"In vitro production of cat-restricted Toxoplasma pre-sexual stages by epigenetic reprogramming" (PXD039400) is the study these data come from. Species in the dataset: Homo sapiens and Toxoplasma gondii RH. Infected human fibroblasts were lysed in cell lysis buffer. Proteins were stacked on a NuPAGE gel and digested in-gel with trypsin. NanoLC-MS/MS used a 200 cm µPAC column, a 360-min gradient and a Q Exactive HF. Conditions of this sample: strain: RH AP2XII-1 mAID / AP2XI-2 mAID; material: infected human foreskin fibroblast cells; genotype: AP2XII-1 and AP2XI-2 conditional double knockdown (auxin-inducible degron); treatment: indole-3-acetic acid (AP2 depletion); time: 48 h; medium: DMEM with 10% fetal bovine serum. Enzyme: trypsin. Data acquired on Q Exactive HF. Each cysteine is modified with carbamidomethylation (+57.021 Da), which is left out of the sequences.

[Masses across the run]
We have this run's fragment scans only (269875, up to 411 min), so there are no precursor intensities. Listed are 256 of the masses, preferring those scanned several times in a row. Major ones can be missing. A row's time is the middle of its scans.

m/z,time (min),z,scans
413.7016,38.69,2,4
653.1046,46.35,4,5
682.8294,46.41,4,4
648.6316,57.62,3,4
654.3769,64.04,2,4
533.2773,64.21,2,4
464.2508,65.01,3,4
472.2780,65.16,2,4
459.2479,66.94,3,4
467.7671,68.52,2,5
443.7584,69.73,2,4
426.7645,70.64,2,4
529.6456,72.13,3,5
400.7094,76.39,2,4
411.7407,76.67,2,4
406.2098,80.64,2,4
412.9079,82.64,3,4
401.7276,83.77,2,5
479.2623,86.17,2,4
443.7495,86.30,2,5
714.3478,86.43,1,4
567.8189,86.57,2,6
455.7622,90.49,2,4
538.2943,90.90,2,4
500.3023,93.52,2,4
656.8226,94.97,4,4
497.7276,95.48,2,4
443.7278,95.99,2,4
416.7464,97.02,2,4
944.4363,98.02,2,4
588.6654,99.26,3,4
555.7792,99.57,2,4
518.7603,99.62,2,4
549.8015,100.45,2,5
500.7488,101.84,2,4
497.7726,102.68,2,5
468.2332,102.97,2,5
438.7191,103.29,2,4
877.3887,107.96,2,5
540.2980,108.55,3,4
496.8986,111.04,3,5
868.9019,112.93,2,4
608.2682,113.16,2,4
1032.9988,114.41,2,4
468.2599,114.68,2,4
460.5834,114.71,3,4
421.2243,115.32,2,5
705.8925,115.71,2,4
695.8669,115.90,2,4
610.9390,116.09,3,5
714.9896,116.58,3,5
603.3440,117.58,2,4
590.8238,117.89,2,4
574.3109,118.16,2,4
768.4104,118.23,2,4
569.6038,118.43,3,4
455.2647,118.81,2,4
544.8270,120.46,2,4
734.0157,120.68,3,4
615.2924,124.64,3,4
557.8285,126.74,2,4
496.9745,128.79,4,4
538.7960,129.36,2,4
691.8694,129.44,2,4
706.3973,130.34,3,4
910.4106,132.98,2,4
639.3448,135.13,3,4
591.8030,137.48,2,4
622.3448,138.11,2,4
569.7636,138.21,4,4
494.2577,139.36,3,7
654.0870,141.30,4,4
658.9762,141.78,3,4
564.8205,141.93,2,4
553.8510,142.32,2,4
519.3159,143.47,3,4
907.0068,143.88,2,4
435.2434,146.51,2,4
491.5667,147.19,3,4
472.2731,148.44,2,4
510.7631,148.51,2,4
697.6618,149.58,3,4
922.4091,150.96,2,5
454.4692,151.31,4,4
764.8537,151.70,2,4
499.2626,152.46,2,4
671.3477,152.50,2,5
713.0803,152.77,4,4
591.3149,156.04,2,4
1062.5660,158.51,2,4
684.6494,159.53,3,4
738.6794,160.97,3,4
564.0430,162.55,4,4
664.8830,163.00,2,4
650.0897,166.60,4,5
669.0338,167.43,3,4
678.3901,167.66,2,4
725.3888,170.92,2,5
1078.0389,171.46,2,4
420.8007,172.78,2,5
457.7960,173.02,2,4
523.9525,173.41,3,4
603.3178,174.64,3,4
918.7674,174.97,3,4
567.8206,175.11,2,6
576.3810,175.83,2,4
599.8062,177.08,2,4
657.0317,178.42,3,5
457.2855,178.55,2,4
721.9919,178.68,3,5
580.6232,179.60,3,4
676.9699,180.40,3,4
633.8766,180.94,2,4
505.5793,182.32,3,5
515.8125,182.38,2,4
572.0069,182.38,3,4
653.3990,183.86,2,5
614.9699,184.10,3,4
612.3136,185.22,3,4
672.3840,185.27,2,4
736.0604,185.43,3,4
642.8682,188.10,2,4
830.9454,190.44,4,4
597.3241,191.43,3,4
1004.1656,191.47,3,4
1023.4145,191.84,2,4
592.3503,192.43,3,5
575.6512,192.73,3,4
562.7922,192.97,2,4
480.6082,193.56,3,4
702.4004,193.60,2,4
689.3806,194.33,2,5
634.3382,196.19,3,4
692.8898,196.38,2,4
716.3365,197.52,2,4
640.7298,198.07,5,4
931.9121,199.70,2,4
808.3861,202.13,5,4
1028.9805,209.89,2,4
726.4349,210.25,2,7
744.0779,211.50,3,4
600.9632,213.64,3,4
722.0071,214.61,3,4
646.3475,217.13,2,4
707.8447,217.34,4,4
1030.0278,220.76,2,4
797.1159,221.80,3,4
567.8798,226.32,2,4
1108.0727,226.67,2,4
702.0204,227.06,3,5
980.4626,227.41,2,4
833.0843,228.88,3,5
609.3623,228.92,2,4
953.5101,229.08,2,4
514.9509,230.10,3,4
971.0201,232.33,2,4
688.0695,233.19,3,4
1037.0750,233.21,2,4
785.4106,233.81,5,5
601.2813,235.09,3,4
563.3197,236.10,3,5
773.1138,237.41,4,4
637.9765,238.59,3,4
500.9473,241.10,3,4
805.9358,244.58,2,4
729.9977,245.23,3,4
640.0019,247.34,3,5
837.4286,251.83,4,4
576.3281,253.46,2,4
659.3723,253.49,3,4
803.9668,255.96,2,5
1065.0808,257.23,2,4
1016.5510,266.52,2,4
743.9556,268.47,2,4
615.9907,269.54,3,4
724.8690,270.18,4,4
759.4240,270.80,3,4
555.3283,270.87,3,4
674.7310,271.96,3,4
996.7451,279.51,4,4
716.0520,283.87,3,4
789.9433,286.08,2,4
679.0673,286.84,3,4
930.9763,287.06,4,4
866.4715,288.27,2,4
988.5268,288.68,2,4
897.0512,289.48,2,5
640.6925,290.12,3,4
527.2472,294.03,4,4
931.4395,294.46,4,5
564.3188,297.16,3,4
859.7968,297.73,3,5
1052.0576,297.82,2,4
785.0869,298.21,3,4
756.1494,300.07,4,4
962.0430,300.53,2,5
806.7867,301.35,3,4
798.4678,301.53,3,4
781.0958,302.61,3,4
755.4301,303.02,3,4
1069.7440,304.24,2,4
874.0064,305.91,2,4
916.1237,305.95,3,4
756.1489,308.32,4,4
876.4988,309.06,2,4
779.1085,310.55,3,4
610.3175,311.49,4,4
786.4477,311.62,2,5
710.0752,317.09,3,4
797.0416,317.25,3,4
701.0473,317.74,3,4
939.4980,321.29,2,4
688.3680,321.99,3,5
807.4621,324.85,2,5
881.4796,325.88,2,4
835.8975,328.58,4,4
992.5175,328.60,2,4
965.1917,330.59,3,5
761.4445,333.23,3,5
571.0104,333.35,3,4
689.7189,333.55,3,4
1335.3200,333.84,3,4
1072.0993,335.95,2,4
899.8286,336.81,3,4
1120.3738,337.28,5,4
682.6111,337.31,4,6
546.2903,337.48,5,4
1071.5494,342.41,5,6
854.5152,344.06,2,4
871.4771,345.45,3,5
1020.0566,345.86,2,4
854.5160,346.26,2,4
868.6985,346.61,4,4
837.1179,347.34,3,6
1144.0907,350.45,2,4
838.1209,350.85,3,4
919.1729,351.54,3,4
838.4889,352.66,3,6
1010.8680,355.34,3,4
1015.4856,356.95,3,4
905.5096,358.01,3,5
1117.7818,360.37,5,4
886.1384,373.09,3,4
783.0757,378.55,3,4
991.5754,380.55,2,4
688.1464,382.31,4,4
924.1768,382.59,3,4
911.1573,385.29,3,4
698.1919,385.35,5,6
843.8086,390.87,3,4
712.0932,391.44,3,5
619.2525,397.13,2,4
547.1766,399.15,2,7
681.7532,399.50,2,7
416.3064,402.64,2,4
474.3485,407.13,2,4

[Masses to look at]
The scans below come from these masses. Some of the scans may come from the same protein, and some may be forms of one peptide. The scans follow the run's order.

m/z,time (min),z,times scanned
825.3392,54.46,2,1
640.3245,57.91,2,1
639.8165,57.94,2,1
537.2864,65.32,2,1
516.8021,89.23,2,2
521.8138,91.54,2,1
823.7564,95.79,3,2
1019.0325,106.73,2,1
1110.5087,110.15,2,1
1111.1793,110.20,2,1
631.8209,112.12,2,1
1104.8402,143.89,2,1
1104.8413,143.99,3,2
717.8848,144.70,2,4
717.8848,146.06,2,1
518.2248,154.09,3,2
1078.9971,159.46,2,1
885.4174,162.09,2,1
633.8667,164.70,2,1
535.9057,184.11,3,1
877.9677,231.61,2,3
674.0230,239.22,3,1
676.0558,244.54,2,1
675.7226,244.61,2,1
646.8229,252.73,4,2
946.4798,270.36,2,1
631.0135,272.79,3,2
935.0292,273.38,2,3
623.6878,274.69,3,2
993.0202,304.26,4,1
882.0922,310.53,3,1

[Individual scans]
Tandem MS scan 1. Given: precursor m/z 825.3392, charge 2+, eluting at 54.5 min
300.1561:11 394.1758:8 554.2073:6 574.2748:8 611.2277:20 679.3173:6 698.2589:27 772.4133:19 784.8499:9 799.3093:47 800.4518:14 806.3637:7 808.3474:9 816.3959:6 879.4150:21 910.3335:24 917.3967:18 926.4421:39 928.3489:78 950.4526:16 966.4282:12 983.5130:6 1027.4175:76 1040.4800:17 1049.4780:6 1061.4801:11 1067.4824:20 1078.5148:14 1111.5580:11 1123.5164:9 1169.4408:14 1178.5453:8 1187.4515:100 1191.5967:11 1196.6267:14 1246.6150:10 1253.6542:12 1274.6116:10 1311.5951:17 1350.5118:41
Likeliest peptide: GELYCVETSGCCSK (confidence 0.99)
From: Proteasome subunit alpha type (TGRH88_056120, A0A7J6JZ99, Toxoplasma gondii)
Annotated peaks:
b3 300.1561
y3 394.1758
y4 554.2073
y5 611.2277
y6 698.2589
y7 799.3093
y8-H2O 910.3335
y8 928.3489
y9 1027.4175
y10-H2O 1169.4408
y10 1187.4515
y11 1350.5118

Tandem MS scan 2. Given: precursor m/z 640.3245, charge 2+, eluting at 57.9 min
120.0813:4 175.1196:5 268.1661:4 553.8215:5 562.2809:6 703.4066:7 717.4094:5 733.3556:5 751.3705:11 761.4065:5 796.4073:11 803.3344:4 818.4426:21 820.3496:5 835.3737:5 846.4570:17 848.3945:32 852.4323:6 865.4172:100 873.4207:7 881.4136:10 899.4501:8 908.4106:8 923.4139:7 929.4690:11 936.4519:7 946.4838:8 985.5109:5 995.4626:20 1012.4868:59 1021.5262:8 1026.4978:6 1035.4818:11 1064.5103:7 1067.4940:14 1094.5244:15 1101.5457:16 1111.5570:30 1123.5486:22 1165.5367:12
Likeliest peptide: IGDM(ox)EEALSAVK with an M+1 precursor (confidence 0.65)
From: Prefoldin subunit superfamily protein (TGVEG_257490, A0A125YJT7, Toxoplasma gondii), if the peptide is right
Annotated peaks:
y7 717.4094
y8 846.4570
y11-CH4SO 1101.5457
y11 1165.5367

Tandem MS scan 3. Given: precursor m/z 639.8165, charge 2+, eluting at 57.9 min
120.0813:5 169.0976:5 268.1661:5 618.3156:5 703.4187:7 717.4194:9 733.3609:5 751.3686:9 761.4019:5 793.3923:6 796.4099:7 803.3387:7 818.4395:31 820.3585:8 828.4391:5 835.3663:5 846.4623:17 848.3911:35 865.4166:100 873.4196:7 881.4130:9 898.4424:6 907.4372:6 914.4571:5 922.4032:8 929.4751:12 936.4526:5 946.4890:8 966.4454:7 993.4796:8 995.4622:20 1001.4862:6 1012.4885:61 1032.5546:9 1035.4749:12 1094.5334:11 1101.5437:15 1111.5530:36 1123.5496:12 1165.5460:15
Likeliest peptide: IGDM(ox)EEALSAVK (confidence 0.90)
From: Prefoldin subunit superfamily protein (TGVEG_257490, A0A125YJT7, Toxoplasma gondii)
Annotated peaks:
y7 717.4194
y8-H2O 828.4391
y8 846.4623
y9 993.4796
y11-CH4SO 1101.5437
y11 1165.5460

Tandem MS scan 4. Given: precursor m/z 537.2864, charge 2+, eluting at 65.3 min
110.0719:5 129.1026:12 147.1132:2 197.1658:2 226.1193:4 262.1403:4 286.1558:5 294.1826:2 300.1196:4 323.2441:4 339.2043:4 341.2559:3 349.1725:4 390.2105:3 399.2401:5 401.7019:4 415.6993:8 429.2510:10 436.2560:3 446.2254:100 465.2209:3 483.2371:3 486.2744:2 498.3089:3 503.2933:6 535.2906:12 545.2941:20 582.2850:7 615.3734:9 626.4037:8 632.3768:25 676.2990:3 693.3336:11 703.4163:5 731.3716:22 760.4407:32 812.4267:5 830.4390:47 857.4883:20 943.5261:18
Likeliest peptide: SEPGAPLQFK (confidence 0.99)
From: Proteasome subunit alpha type (TGRH88_056120, A0A7J6JZ99, Toxoplasma gondii)
Annotated peaks:
y1-H2O 129.1026
y1 147.1132
int(PGA) 226.1193
y2 294.1826
int(PLQ) 339.2043
y8++ 429.2510
int(PGAPL) 436.2560
int(PLQF) 486.2744
y5 632.3768
y6 703.4163
y7 760.4407
y8 857.4883
Likely also present: KLVWVPSDK [z=2] - y2 262.1403, b3 341.2559, y3 349.1725, y4 446.2254, y5 545.2941, b5 626.4037, y6 731.3716, y7 830.4390, y8 943.5261

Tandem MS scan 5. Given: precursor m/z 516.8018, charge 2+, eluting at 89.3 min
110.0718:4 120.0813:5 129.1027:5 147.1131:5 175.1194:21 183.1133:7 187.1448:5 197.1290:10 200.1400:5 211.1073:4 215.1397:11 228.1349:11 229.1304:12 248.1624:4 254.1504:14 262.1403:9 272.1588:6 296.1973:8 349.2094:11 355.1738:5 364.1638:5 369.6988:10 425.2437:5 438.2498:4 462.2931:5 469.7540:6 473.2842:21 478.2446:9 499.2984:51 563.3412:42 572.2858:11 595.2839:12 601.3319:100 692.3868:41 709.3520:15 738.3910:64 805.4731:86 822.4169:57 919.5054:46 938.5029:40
Likeliest peptide: LNLETLTTK (confidence 0.99)
From: Proteasome subunit alpha type (TGRH88_056120, A0A7J6JZ99, Toxoplasma gondii)
Annotated peaks:
y1-H2O 129.1027
y1 147.1131
a2 200.1400
b2-NH3 211.1073
b2 228.1349
y2 248.1624
y3 349.2094
y4 462.2931
y5 563.3412
y6 692.3868
y7 805.4731
y8 919.5054

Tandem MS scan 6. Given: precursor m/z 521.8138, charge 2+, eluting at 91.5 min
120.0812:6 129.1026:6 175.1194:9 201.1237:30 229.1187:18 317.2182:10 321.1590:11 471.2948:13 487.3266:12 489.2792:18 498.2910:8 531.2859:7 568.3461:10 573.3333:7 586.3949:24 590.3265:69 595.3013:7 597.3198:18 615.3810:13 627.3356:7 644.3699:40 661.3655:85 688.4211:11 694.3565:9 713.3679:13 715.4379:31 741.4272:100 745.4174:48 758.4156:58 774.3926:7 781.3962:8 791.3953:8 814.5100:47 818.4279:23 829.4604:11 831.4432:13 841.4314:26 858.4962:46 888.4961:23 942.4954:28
Likeliest peptide: VEVEVGLIGK (confidence 0.99)
From: Proteasome subunit alpha type (TGRH88_056120, A0A7J6JZ99, Toxoplasma gondii)
Annotated peaks:
y1-H2O 129.1026
a2 201.1237
b2 229.1187
y3 317.2182
y5 487.3266
y6 586.3949
y7 715.4379
y8 814.5100

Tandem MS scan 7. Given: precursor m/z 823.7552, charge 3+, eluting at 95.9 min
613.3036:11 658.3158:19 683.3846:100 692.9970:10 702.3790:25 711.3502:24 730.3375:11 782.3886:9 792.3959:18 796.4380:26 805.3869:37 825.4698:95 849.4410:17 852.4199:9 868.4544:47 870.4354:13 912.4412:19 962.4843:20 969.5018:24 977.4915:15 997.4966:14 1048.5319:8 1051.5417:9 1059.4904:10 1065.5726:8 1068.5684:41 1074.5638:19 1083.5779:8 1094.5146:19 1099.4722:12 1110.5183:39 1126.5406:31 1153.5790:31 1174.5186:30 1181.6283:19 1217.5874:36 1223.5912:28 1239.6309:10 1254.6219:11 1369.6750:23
Likeliest peptide: no confident match

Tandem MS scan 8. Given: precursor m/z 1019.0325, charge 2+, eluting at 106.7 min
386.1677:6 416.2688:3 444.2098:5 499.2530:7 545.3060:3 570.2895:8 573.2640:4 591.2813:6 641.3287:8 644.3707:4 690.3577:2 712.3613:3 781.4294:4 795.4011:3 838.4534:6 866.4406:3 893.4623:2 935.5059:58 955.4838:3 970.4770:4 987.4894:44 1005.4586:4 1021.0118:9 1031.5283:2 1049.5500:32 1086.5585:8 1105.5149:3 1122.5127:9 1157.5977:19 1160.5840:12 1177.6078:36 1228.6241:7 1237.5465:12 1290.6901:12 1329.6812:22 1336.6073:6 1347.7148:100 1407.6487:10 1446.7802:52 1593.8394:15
Likeliest peptide: SVEQFVGLQNPGHVEAVAR (confidence 0.99)
From: Prefoldin subunit superfamily protein (TGVEG_257490, A0A125YJT7, Toxoplasma gondii)
Annotated peaks:
b4 444.2098
y5 545.3060
b5-H2O 573.2640
b5 591.2813
y6 644.3707
y7 781.4294
y8 838.4534
y9 935.5059
y10-H2O 1031.5283
y10 1049.5500
y11-NH3 1160.5840
y11 1177.6078
y12 1290.6901
y13 1347.7148
y14 1446.7802
y15 1593.8394

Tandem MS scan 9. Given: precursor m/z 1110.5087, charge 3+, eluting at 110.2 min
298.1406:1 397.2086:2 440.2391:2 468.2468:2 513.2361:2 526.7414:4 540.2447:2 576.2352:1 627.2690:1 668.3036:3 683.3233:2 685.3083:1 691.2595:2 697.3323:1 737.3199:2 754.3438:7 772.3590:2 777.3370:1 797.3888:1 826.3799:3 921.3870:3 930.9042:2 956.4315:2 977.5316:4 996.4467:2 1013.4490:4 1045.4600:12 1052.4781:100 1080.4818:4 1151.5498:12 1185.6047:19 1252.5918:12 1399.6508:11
Likeliest peptide: SGNAGGLSGAPAEVAPM(ox)TTEDFTVPEEQEAGHR with an M+1 precursor (confidence 0.90)
From: Prefoldin subunit superfamily protein (TGVEG_257490, A0A125YJT7, Toxoplasma gondii)
Annotated peaks:
int(PAE) 298.1406
int(PAEV) 397.2086
y4 440.2391
int(PAEVA) 468.2468
y9++ 526.7414
b7-NH3 540.2447
int(PM(ox)TTE) 576.2352
b8-NH3 627.2690
int(PM(ox)TTED) 691.2595
y6 697.3323
b10-H2O 754.3438
b10 772.3590
y7 826.3799
y18++ 1045.4600
y9 1052.4781
y10 1151.5498
y11 1252.5918
y12 1399.6508

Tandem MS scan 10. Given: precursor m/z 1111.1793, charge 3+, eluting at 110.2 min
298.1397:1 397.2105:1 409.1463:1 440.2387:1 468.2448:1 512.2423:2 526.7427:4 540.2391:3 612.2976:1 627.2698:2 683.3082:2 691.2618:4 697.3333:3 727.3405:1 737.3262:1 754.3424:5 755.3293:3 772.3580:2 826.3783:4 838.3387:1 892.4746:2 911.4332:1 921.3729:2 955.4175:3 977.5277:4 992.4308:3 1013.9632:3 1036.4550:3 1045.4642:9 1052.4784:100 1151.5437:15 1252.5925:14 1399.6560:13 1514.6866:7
Likeliest peptide: SGNAGGLSGAPAEVAPM(ox)TTEDFTVPEEQEAGHR with an M+3 precursor (confidence 0.90)
From: Prefoldin subunit superfamily protein (TGVEG_257490, A0A125YJT7, Toxoplasma gondii)
Annotated peaks:
int(PAE) 298.1397
int(PAEV) 397.2105
y4 440.2387
int(PAEVA) 468.2448
y9++ 526.7427
b7-NH3 540.2391
b8-NH3 627.2698
b9-H2O 683.3082
int(PM(ox)TTED) 691.2618
y6 697.3333
b10-H2O 754.3424
b10-NH3 755.3293
b10 772.3580
y7 826.3783
y8 955.4175
y18-H2O++ 1036.4550
y18++ 1045.4642
y9 1052.4784
y10 1151.5437
y11 1252.5925
y12 1399.6560
y13 1514.6866

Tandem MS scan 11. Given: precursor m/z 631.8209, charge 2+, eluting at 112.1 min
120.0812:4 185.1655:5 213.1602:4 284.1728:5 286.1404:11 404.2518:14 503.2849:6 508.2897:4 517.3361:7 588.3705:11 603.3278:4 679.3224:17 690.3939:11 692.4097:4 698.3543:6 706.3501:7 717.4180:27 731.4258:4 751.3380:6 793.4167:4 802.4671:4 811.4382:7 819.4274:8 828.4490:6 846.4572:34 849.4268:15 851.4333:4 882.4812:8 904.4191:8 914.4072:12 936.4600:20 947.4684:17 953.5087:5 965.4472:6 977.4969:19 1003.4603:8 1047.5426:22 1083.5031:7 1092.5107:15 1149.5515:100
Against scan 3, the neutral mass is about 15.99 Da lighter. The peaks in common include scan 3's y7 and y8. Moved by the same mass: that scan's y9 to 977.4969, y11 to 1149.5515.
Likeliest peptide: IGDMEEALSAVK (confidence 0.99)
From: Prefoldin subunit superfamily protein (TGVEG_257490, A0A125YJT7, Toxoplasma gondii)
Annotated peaks:
b3 286.1404
y4 404.2518
y5 517.3361
y6 588.3705
y7 717.4180
y8-H2O 828.4490
y8 846.4572
y9 977.4969
y10 1092.5107
y11 1149.5515

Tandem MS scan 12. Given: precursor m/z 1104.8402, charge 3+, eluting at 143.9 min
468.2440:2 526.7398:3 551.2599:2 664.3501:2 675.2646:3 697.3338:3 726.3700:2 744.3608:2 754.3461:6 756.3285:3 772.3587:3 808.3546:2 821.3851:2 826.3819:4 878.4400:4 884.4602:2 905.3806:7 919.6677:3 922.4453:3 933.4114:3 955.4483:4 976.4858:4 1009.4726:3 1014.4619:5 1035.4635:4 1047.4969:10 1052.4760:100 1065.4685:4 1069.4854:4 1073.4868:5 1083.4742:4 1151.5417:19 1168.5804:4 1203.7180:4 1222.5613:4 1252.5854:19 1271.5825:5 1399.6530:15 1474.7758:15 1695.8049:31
Likeliest peptide: SGNAGGLSGAPAEVAPMTTEDFTVPEEQEAGHR (confidence 0.90)
From: Prefoldin subunit superfamily protein (TGVEG_257490, A0A125YJT7, Toxoplasma gondii)
Annotated peaks:
int(PAEVA) 468.2440
y9++ 526.7398
y5-H2O 551.2599
int(PMTTED) 675.2646
y6 697.3338
a10 744.3608
b10-H2O 754.3461
b10 772.3587
y7-H2O 808.3546
y7 826.3819
b12-H2O 922.4453
y9-NH3 1035.4635
y9 1052.4760
b13 1069.4854
y10 1151.5417
b14 1168.5804
y22++ 1222.5613
y11 1252.5854
y12 1399.6530

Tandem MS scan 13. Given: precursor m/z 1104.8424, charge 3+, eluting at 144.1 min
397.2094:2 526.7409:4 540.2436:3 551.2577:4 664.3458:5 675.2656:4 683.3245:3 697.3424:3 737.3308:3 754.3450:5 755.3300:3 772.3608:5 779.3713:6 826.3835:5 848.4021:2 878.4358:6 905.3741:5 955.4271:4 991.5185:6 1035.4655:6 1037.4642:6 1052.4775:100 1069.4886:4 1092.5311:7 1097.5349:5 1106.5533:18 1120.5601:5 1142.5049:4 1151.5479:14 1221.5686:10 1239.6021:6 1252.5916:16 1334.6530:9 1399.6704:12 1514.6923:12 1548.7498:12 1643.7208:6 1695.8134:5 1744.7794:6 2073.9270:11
The same precursor as scan 12 and at about the same time. The peaks in common include scan 12's b13, y6, y7, y9, y9++, y10, y11 and y12.
Likeliest peptide: SGNAGGLSGAPAEVAPMTTEDFTVPEEQEAGHR (confidence 0.90)
From: Prefoldin subunit superfamily protein (TGVEG_257490, A0A125YJT7, Toxoplasma gondii)
Annotated peaks:
int(PAEV) 397.2094
y9++ 526.7409
b7-NH3 540.2436
int(PMTTED) 675.2656
y6 697.3424
b10-H2O 754.3450
b10-NH3 755.3300
b10 772.3608
y7 826.3835
y8 955.4271
y18++ 1037.4642
y9 1052.4775
b13 1069.4886
y10 1151.5479
b15 1239.6021
y11 1252.5916
y12 1399.6704
y13 1514.6923
y14 1643.7208
y15 1744.7794
y18 2073.9270

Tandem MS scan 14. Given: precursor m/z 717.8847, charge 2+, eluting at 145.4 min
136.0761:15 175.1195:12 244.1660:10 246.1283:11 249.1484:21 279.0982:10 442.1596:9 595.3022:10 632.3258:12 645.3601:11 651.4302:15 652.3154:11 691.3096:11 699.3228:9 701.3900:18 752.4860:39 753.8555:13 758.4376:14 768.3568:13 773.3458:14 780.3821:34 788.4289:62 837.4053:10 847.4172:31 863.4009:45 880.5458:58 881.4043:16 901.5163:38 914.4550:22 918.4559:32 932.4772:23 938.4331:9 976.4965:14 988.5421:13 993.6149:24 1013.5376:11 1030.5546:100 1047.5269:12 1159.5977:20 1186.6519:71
Likeliest peptide: TFGVEISGGVLAER (confidence 0.90)
From: Proteasome subunit alpha type (TGRH88_056120, A0A7J6JZ99, Toxoplasma gondii)
Annotated peaks:
y1 175.1195
y7 701.3900
y8 788.4289
y9 901.5163
y10-NH3 1013.5376
y10 1030.5546
y12 1186.6519

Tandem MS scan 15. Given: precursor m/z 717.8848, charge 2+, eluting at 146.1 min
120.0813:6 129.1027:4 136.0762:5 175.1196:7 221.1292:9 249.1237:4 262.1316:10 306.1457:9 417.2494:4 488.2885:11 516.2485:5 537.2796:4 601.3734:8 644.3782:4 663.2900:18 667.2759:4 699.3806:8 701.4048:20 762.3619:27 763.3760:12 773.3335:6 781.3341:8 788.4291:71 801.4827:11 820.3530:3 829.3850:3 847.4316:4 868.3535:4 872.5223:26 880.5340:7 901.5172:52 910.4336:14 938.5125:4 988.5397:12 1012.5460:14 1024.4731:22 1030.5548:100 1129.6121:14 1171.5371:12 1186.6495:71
Same precursor as scan 14. Shared peaks include that scan's y1, y7, y8, y9, y10 and y12.
Likeliest peptide: TFGVEISGGVLAER (confidence 0.99)
From: Proteasome subunit alpha type (TGRH88_056120, A0A7J6JZ99, Toxoplasma gondii)
Annotated peaks:
imm F 120.0813
y1 175.1196
a2 221.1292
b2 249.1237
b3 306.1457
y4 488.2885
b5-H2O 516.2485
y6 644.3782
y7 701.4048
y8 788.4291
y9 901.5172
y10-H2O 1012.5460
y10 1030.5548
y11 1129.6121
y12 1186.6495

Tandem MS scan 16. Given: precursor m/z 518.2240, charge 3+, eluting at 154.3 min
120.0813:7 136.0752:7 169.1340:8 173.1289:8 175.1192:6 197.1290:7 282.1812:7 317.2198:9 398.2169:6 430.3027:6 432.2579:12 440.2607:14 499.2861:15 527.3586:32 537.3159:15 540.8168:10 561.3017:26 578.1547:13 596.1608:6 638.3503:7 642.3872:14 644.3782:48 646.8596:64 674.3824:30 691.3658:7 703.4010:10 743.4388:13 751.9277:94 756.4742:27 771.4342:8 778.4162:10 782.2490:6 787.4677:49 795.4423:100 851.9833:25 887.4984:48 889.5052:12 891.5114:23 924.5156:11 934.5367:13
Likeliest peptide: unknown

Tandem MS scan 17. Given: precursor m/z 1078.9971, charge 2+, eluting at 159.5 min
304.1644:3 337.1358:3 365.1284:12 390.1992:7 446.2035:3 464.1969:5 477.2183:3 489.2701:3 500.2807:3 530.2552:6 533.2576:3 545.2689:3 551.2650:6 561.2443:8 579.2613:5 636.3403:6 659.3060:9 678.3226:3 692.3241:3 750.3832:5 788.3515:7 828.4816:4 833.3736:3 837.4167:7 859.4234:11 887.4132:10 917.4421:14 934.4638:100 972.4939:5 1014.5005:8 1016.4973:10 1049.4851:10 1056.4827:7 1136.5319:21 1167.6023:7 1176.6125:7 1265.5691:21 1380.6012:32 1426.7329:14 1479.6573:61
Likeliest peptide: TLCGFVVDESDPSNFVNEK (confidence 0.99)
From: N-alpha-acetyltransferase 40 (BN1205_025450, B6KJA4, Toxoplasma gondii)
Annotated peaks:
int(GFV) 304.1644
int(CGF) 365.1284
y3 390.1992
int(PSNF) 446.2035
int(CGFV) 464.1969
y4 489.2701
a5 551.2650
b5-H2O 561.2443
b5 579.2613
y5 636.3403
b6 678.3226
y6 750.3832
y7 837.4167
y8-NH3 917.4421
y8 934.4638
y9 1049.4851
y10 1136.5319
y11 1265.5691
y12 1380.6012
y13 1479.6573

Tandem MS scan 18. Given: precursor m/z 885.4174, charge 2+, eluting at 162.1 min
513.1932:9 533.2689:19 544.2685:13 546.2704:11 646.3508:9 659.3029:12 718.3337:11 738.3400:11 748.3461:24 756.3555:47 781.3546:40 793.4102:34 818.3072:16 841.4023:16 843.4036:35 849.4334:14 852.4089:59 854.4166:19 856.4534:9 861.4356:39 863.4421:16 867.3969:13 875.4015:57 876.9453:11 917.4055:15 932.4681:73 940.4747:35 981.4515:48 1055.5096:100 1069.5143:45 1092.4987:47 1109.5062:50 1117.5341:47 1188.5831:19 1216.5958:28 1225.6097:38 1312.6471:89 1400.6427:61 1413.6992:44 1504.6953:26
Likeliest peptide: none found

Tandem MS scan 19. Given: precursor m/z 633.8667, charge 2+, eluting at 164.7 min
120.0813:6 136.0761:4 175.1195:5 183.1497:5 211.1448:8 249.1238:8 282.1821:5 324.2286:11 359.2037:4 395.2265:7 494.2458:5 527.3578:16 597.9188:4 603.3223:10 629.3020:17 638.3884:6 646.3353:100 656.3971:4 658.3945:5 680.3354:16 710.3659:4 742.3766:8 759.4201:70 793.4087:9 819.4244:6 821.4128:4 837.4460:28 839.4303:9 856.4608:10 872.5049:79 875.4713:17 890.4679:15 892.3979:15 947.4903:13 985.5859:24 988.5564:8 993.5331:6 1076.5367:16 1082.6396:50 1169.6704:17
Likeliest peptide: PSPLLLPTCLR (confidence 0.99)
From: Proteasome subunit alpha type (TGRH88_056120, A0A7J6JZ99, Toxoplasma gondii)
Annotated peaks:
y1 175.1195
int(PL-CO) 183.1497
int(PL) 211.1448
int(PLL) 324.2286
b4 395.2265
y5-NH3 629.3020
y5 646.3353
y6 759.4201
y7 872.5049
y8 985.5859
y9 1082.6396
y10 1169.6704

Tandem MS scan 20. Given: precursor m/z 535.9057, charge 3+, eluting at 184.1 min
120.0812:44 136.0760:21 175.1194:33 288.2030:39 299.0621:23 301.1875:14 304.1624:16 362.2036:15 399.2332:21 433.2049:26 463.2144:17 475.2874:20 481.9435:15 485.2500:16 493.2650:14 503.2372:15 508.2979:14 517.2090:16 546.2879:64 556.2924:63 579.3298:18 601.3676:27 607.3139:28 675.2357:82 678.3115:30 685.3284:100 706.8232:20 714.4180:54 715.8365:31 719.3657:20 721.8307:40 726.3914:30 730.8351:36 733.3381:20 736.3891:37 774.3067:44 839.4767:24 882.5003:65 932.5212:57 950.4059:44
Likeliest peptide: DHGYSDVFEAYFR (confidence 0.99)
From: Xyloside xylosyltransferase 1 (XXYLT1, Q8NBI6, Homo sapiens)
Annotated peaks:
imm F 120.0812
imm Y 136.0760
y1 175.1194
y3 485.2500
y4 556.2924
b6 675.2357
y5 685.3284
b7 774.3067

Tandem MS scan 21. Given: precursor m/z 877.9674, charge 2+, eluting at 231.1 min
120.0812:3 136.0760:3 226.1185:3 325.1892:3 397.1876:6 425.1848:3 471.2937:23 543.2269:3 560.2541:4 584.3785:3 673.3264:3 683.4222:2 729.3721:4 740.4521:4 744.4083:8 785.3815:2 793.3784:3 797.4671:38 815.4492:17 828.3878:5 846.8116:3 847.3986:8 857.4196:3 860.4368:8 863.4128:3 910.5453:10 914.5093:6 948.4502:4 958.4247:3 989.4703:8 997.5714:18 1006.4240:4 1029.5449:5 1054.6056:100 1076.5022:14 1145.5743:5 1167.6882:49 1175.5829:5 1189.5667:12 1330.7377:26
Likeliest peptide: YGGFYLGSIGGPAAVLGR (confidence 0.90)
From: Fumarate hydratase (TGVEG_267330, V5BD96, Toxoplasma gondii)
Annotated peaks:
imm F 120.0812
imm Y 136.0760
int(GPA) 226.1185
int(IGGP) 325.1892
a4 397.1876
b4 425.1848
y7 683.4222
y8 740.4521
y9 797.4671
y10 910.5453
y11 997.5714
y12 1054.6056
y13 1167.6882
y14 1330.7377

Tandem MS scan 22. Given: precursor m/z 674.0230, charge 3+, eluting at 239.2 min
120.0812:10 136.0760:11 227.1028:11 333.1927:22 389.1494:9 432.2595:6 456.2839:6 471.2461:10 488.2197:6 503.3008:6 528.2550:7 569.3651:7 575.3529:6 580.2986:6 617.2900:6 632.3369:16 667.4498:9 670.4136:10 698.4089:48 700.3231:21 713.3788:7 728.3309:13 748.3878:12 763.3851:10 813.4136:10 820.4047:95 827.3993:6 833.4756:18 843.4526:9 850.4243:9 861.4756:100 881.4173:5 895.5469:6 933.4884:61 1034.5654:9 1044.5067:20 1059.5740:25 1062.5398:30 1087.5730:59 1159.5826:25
Likeliest peptide: KVDIIEYPELGMEAVWK (confidence 0.99)
From: Fumarate hydratase (TGVEG_267330, V5BD96, Toxoplasma gondii)
Annotated peaks:
imm Y 136.0760
int(PE) 227.1028
y2 333.1927
int(GMEA) 389.1494
y3 432.2595
b4 456.2839
b8-NH3++ 471.2461
y4 503.3008
b5 569.3651
y10++ 580.2986
y5 632.3369
a6 670.4136
b6 698.4089
y6 763.3851
y7 820.4047
a7 833.4756
b7-H2O 843.4526
b7 861.4756
y8 933.4884
y9-H2O 1044.5067
a9 1059.5740
y9 1062.5398
b9 1087.5730
y10 1159.5826

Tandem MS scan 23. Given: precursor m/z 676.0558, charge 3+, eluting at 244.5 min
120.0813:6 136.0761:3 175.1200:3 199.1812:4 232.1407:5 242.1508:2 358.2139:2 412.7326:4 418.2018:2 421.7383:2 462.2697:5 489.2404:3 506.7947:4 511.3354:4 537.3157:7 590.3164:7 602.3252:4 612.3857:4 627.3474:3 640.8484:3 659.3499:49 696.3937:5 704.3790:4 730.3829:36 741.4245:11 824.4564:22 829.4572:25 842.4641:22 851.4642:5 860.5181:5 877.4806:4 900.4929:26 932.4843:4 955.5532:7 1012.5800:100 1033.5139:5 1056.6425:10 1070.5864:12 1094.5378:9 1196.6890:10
Likeliest peptide: RIAAVTETIGIAVAGLAADGR with an M+1 precursor (confidence 0.99)
From: Proteasome subunit alpha type (TGRH88_056120, A0A7J6JZ99, Toxoplasma gondii)
Annotated peaks:
y1 175.1200
y2 232.1407
int(AAV) 242.1508
b8-H2O++ 412.7326
y4 418.2018
b8++ 421.7383
y5 489.2404
b10++ 506.7947
b5 511.3354
y6 602.3252
b6 612.3857
y7 659.3499
y8 730.3829
b7 741.4245
b8-H2O 824.4564
y9 829.4572
b8 842.4641
y10 900.4929
b9 955.5532
b10 1012.5800
y12 1070.5864
b12 1196.6890

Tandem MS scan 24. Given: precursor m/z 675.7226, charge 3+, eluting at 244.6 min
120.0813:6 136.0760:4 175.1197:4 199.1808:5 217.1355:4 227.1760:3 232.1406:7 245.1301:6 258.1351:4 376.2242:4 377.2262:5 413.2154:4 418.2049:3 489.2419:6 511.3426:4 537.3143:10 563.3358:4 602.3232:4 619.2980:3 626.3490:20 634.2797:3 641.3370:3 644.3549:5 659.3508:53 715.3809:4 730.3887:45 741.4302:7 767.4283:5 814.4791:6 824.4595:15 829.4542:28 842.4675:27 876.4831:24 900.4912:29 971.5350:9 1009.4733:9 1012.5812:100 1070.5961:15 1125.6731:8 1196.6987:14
Likeliest peptide: RIAAVTETIGIAVAGLAADGR (confidence 0.99)
From: Proteasome subunit alpha type (TGRH88_056120, A0A7J6JZ99, Toxoplasma gondii)
Annotated peaks:
y1 175.1197
y2 232.1406
y4 418.2049
y5 489.2419
b5 511.3426
b11++ 563.3358
y6 602.3232
y7-H2O 641.3370
y7 659.3508
y8 730.3887
b7 741.4302
a8 814.4791
b8-H2O 824.4595
y9 829.4542
b8 842.4675
y10 900.4912
b10 1012.5812
y12 1070.5961
b11 1125.6731
b12 1196.6987

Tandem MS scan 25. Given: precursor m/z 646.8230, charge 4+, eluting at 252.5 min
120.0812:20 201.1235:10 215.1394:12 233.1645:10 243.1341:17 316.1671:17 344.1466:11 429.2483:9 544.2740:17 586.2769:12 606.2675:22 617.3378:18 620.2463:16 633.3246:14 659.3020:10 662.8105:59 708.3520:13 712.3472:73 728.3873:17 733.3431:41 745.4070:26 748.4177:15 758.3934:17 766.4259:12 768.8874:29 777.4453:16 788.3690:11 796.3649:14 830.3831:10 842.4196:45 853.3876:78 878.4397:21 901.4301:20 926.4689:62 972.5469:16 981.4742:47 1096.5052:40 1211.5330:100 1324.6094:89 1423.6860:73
Likeliest peptide: IEVEDFPAFIVIDDKGHDFYSK (confidence 0.99)
From: Fumarate hydratase (TGVEG_267330, V5BD96, Toxoplasma gondii)
Annotated peaks:
imm F 120.0812
a2 215.1394
b2 243.1341
int(FPA) 316.1671
int(VED) 344.1466
int(PAFI) 429.2483
y4 544.2740
b5 586.2769
y10++ 606.2675
y5 659.3020
y11++ 662.8105
y12++ 712.3472
b6 733.3431
y13++ 768.8874
y6 796.3649
b7 830.3831
y14++ 842.4196
y7 853.3876
b8 901.4301
y16++ 926.4689
y8 981.4742
y9 1096.5052
y10 1211.5330
y11 1324.6094
y12 1423.6860

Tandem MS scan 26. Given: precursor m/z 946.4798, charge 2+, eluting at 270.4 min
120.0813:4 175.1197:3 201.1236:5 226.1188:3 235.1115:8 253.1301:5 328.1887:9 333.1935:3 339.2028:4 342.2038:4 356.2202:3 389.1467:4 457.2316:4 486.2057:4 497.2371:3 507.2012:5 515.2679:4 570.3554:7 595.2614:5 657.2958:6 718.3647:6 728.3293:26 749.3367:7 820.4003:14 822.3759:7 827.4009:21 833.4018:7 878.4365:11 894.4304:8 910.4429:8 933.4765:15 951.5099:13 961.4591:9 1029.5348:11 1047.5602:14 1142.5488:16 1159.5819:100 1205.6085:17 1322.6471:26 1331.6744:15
Compared with scan 22, this peptide measures about 128.10 Da lighter. Shared peaks include that scan's y2, y7, y8 and y10. Moved by the same mass: that scan's b4 to 328.1887 (b3 here).
Likeliest peptide: VDIIEYPELGMEAVWK (confidence 0.90)
From: Fumarate hydratase (TGVEG_267330, V5BD96, Toxoplasma gondii)
Annotated peaks:
b3 328.1887
y2 333.1935
int(DII) 342.2038
int(IIE) 356.2202
int(GMEA) 389.1467
int(PELGME) 657.2958
y7 820.4003
y8 933.4765
y10-NH3 1142.5488
y10 1159.5819
y11 1322.6471

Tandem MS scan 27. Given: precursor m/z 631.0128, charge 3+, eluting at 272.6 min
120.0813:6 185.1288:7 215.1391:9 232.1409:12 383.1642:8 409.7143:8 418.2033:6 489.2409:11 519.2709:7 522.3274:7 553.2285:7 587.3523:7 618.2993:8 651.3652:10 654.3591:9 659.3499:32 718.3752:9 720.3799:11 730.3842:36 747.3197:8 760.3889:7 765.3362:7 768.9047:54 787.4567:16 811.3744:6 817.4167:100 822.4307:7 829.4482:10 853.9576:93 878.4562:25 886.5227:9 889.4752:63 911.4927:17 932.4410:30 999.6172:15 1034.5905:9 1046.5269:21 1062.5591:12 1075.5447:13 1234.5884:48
Relative to scan 24, this peptide measures about 134.13 Da lighter. The peaks in common include that scan's y2, y4, y5, y7, y8 and y9. Moved by the same mass: scan 24's b10 to 878.4562 (b9 here).
Likeliest peptide: IAAVTETIGIAVAGLAADGR, carrying a sodium ion in place of a proton (+21.982 Da) at an undetermined site (confidence 0.90)
From: Proteasome subunit alpha type (TGRH88_056120, A0A7J6JZ99, Toxoplasma gondii)
Annotated peaks:
b2 185.1288
int(TI) 215.1391
y2 232.1409
y4 418.2033
y5 489.2409
y7 659.3499
y15++ 718.3752
y8 730.3842
y16-NH3++ 760.3889
y16++ 768.9047
y9 829.4482
y18++ 853.9576
b9 878.4562
y19++ 889.4752

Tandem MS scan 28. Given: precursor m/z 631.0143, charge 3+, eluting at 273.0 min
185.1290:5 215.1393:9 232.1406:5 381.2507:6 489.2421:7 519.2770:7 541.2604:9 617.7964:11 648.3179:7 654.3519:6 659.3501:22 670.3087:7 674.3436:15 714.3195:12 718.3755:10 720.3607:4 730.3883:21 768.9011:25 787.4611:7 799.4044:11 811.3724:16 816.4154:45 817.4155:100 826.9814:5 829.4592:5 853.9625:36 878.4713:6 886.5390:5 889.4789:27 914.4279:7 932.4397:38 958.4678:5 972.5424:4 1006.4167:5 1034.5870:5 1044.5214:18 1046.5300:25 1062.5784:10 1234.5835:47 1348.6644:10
The same precursor as scan 27 and at about the same time. The peaks in common include that scan's y5, y7, y8, y9, y15++, y16++, y18++ and y19++.
Likeliest peptide: IAAVTETIGIAVAGLAADGR, carrying a sodium ion in place of a proton (+21.982 Da) at an undetermined site (confidence 0.90)
From: Proteasome subunit alpha type (TGRH88_056120, A0A7J6JZ99, Toxoplasma gondii)
Annotated peaks:
b2 185.1290
y2 232.1406
y5 489.2421
y7 659.3501
y15++ 718.3755
y8 730.3883
y16++ 768.9011
y9 829.4592
y18++ 853.9625
b9 878.4713
y19++ 889.4789
a11 1034.5870
b11 1062.5784

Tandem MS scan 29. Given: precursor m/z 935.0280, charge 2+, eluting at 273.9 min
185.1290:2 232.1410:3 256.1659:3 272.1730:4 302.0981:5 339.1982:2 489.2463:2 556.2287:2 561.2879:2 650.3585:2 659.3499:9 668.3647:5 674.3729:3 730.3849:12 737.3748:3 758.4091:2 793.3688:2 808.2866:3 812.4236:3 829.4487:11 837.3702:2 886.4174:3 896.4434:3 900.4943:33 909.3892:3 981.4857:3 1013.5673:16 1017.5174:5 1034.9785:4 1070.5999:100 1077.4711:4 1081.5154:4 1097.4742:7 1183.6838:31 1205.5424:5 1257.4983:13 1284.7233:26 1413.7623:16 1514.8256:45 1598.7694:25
Relative to scan 27, the neutral mass is about 21.98 Da lighter. Recurring here: that scan's b2, y2, y5, y7, y8 and y9.
Likeliest peptide: IAAVTETIGIAVAGLAADGR (confidence 0.99)
From: Proteasome subunit alpha type (TGRH88_056120, A0A7J6JZ99, Toxoplasma gondii)
Annotated peaks:
b2 185.1290
y2 232.1410
b3 256.1659
y5 489.2463
y7 659.3499
b7-H2O 668.3647
y8 730.3849
y9-NH3 812.4236
y9 829.4487
y10 900.4943
y11 1013.5673
y12 1070.5999
y13 1183.6838
y14 1284.7233
y15 1413.7623
y16 1514.8256

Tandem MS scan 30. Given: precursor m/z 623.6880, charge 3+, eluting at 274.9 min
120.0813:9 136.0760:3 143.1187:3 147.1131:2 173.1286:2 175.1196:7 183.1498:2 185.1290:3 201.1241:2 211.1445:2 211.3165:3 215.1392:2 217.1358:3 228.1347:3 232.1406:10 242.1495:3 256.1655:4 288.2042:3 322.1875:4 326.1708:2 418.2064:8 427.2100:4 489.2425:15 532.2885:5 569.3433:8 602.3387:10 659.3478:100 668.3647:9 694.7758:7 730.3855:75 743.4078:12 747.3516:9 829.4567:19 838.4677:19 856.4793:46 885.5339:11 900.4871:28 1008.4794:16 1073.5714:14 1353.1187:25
Same neutral mass as scan 29, in a different charge state. The peaks in common include scan 29's b2, b3, y2, y5, y7, y8, y9 and y10.
Likeliest peptide: IAAVTETIGIAVAGLAADGR (confidence 0.98)
From: Proteasome subunit alpha type (TGRH88_056120, A0A7J6JZ99, Toxoplasma gondii)
Annotated peaks:
int(VT-CO) 173.1286
y1 175.1196
b2 185.1290
int(VT) 201.1241
int(TI) 215.1392
int(VAG) 228.1347
y2 232.1406
int(AAV) 242.1495
b3 256.1655
y4 418.2064
y5 489.2425
y7 659.3478
b7-H2O 668.3647
y8 730.3855
y9 829.4567
b9-H2O 838.4677
b9 856.4793
y10 900.4871

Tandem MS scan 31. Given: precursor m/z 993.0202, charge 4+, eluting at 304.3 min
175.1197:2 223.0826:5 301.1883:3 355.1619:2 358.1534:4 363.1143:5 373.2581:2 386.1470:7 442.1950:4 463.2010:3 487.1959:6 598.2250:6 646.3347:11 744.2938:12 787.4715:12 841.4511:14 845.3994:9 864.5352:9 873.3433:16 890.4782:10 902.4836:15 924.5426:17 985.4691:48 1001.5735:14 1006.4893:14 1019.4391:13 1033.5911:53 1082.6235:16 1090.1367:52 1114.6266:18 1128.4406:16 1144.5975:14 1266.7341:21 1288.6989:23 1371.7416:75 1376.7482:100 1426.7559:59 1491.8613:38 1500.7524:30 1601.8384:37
Against scan 19, the neutral mass is about 2702.33 Da heavier. Shared peaks include scan 19's y1, y5 and y9.
Likeliest peptide: AVDNSGLCMAVVCQDGILFAVEKPKPSPLLLPTCLR (confidence 0.90)
From: Proteasome subunit alpha type (TGRH88_056120, A0A7J6JZ99, Toxoplasma gondii)
Annotated peaks:
y1 175.1197
int(CMA) 363.1143
y5 646.3347
y16++ 924.5426
b10 1019.4391
y18++ 1033.5911
y9 1082.6235
y19++ 1090.1367
y11 1266.7341
y24++ 1376.7482
y13 1491.8613

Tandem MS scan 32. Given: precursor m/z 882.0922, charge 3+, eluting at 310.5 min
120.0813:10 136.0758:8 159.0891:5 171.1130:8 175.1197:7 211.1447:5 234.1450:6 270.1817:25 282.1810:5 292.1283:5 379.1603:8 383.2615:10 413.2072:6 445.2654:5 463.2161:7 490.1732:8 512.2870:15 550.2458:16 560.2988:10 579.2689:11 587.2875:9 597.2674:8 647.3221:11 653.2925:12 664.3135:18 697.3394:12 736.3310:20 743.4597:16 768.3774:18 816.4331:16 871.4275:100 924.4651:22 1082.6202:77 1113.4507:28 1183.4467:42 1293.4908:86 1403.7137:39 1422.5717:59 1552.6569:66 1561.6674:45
Likeliest peptide: unidentified

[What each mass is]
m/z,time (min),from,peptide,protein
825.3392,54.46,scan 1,GELYCVETSGCCSK,Proteasome subunit alpha type (A0A7J6JZ99)
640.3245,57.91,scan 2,IGDM(ox)EEALSAVK with an M+1 precursor (uncertain),"Prefoldin subunit superfamily protein (A0A125YJT7), if the peptide is right"
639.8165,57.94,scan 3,IGDM(ox)EEALSAVK,Prefoldin subunit superfamily protein (A0A125YJT7)
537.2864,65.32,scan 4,SEPGAPLQFK,Proteasome subunit alpha type (A0A7J6JZ99)
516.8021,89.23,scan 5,LNLETLTTK,Proteasome subunit alpha type (A0A7J6JZ99)
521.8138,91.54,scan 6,VEVEVGLIGK,Proteasome subunit alpha type (A0A7J6JZ99)
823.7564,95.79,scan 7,not assigned,-
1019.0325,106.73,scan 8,SVEQFVGLQNPGHVEAVAR,Prefoldin subunit superfamily protein (A0A125YJT7)
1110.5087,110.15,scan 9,SGNAGGLSGAPAEVAPM(ox)TTEDFTVPEEQEAGHR with an M+1 precursor,Prefoldin subunit superfamily protein (A0A125YJT7)
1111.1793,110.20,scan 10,SGNAGGLSGAPAEVAPM(ox)TTEDFTVPEEQEAGHR with an M+3 precursor,Prefoldin subunit superfamily protein (A0A125YJT7)
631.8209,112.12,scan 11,IGDMEEALSAVK,Prefoldin subunit superfamily protein (A0A125YJT7)
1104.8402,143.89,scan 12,SGNAGGLSGAPAEVAPMTTEDFTVPEEQEAGHR,Prefoldin subunit superfamily protein (A0A125YJT7)
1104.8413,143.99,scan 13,SGNAGGLSGAPAEVAPMTTEDFTVPEEQEAGHR,Prefoldin subunit superfamily protein (A0A125YJT7)
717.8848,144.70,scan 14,TFGVEISGGVLAER,Proteasome subunit alpha type (A0A7J6JZ99)
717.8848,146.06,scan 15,TFGVEISGGVLAER,Proteasome subunit alpha type (A0A7J6JZ99)
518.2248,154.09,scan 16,not assigned,-
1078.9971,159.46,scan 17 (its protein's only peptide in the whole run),TLCGFVVDESDPSNFVNEK,N-alpha-acetyltransferase 40 (B6KJA4) (rests on one peptide)
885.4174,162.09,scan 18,not assigned,-
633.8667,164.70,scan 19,PSPLLLPTCLR,Proteasome subunit alpha type (A0A7J6JZ99)
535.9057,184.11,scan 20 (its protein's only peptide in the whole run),DHGYSDVFEAYFR,XXYLT1 (rests on one peptide)
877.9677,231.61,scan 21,YGGFYLGSIGGPAAVLGR,Fumarate hydratase (V5BD96)
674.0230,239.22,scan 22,KVDIIEYPELGMEAVWK,Fumarate hydratase (V5BD96)
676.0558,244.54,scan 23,RIAAVTETIGIAVAGLAADGR with an M+1 precursor,Proteasome subunit alpha type (A0A7J6JZ99)
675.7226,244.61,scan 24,RIAAVTETIGIAVAGLAADGR,Proteasome subunit alpha type (A0A7J6JZ99)
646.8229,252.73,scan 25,IEVEDFPAFIVIDDKGHDFYSK,Fumarate hydratase (V5BD96)
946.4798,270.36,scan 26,VDIIEYPELGMEAVWK,Fumarate hydratase (V5BD96)
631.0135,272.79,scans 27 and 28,IAAVTETIGIAVAGLAADGR with a sodium ion in place of a proton (+21.982 Da); the site is not settled,Proteasome subunit alpha type (A0A7J6JZ99)
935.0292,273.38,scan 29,IAAVTETIGIAVAGLAADGR,Proteasome subunit alpha type (A0A7J6JZ99)
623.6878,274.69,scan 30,IAAVTETIGIAVAGLAADGR,Proteasome subunit alpha type (A0A7J6JZ99)
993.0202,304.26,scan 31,AVDNSGLCMAVVCQDGILFAVEKPKPSPLLLPTCLR,Proteasome subunit alpha type (A0A7J6JZ99)
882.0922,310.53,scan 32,not assigned,-

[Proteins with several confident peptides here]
- Scans 1, 4, 5, 6, 14, 15, 19, 23, 24, 27, 28, 29, 30 and 31: 9 peptides of Proteasome subunit alpha type (TGRH88_056120, A0A7J6JZ99, Toxoplasma gondii). These scans cover residues 30-86, 102-115, 146-169, 189-197 and 220-229 of its 260 residues.
- Scans 3, 8, 9, 10, 11, 12 and 13: 3 peptides of Prefoldin subunit superfamily protein (TGVEG_257490, A0A125YJT7, Toxoplasma gondii). These scans cover residues 88-120, 130-148 and 172-183 of its 299 residues. Scan 2 may belong here too.
- Scans 21, 22, 25 and 26: 4 peptides of Fumarate hydratase (TGVEG_267330, V5BD96, Toxoplasma gondii). These scans cover residues 713-730 and 735-773 of its 776 residues.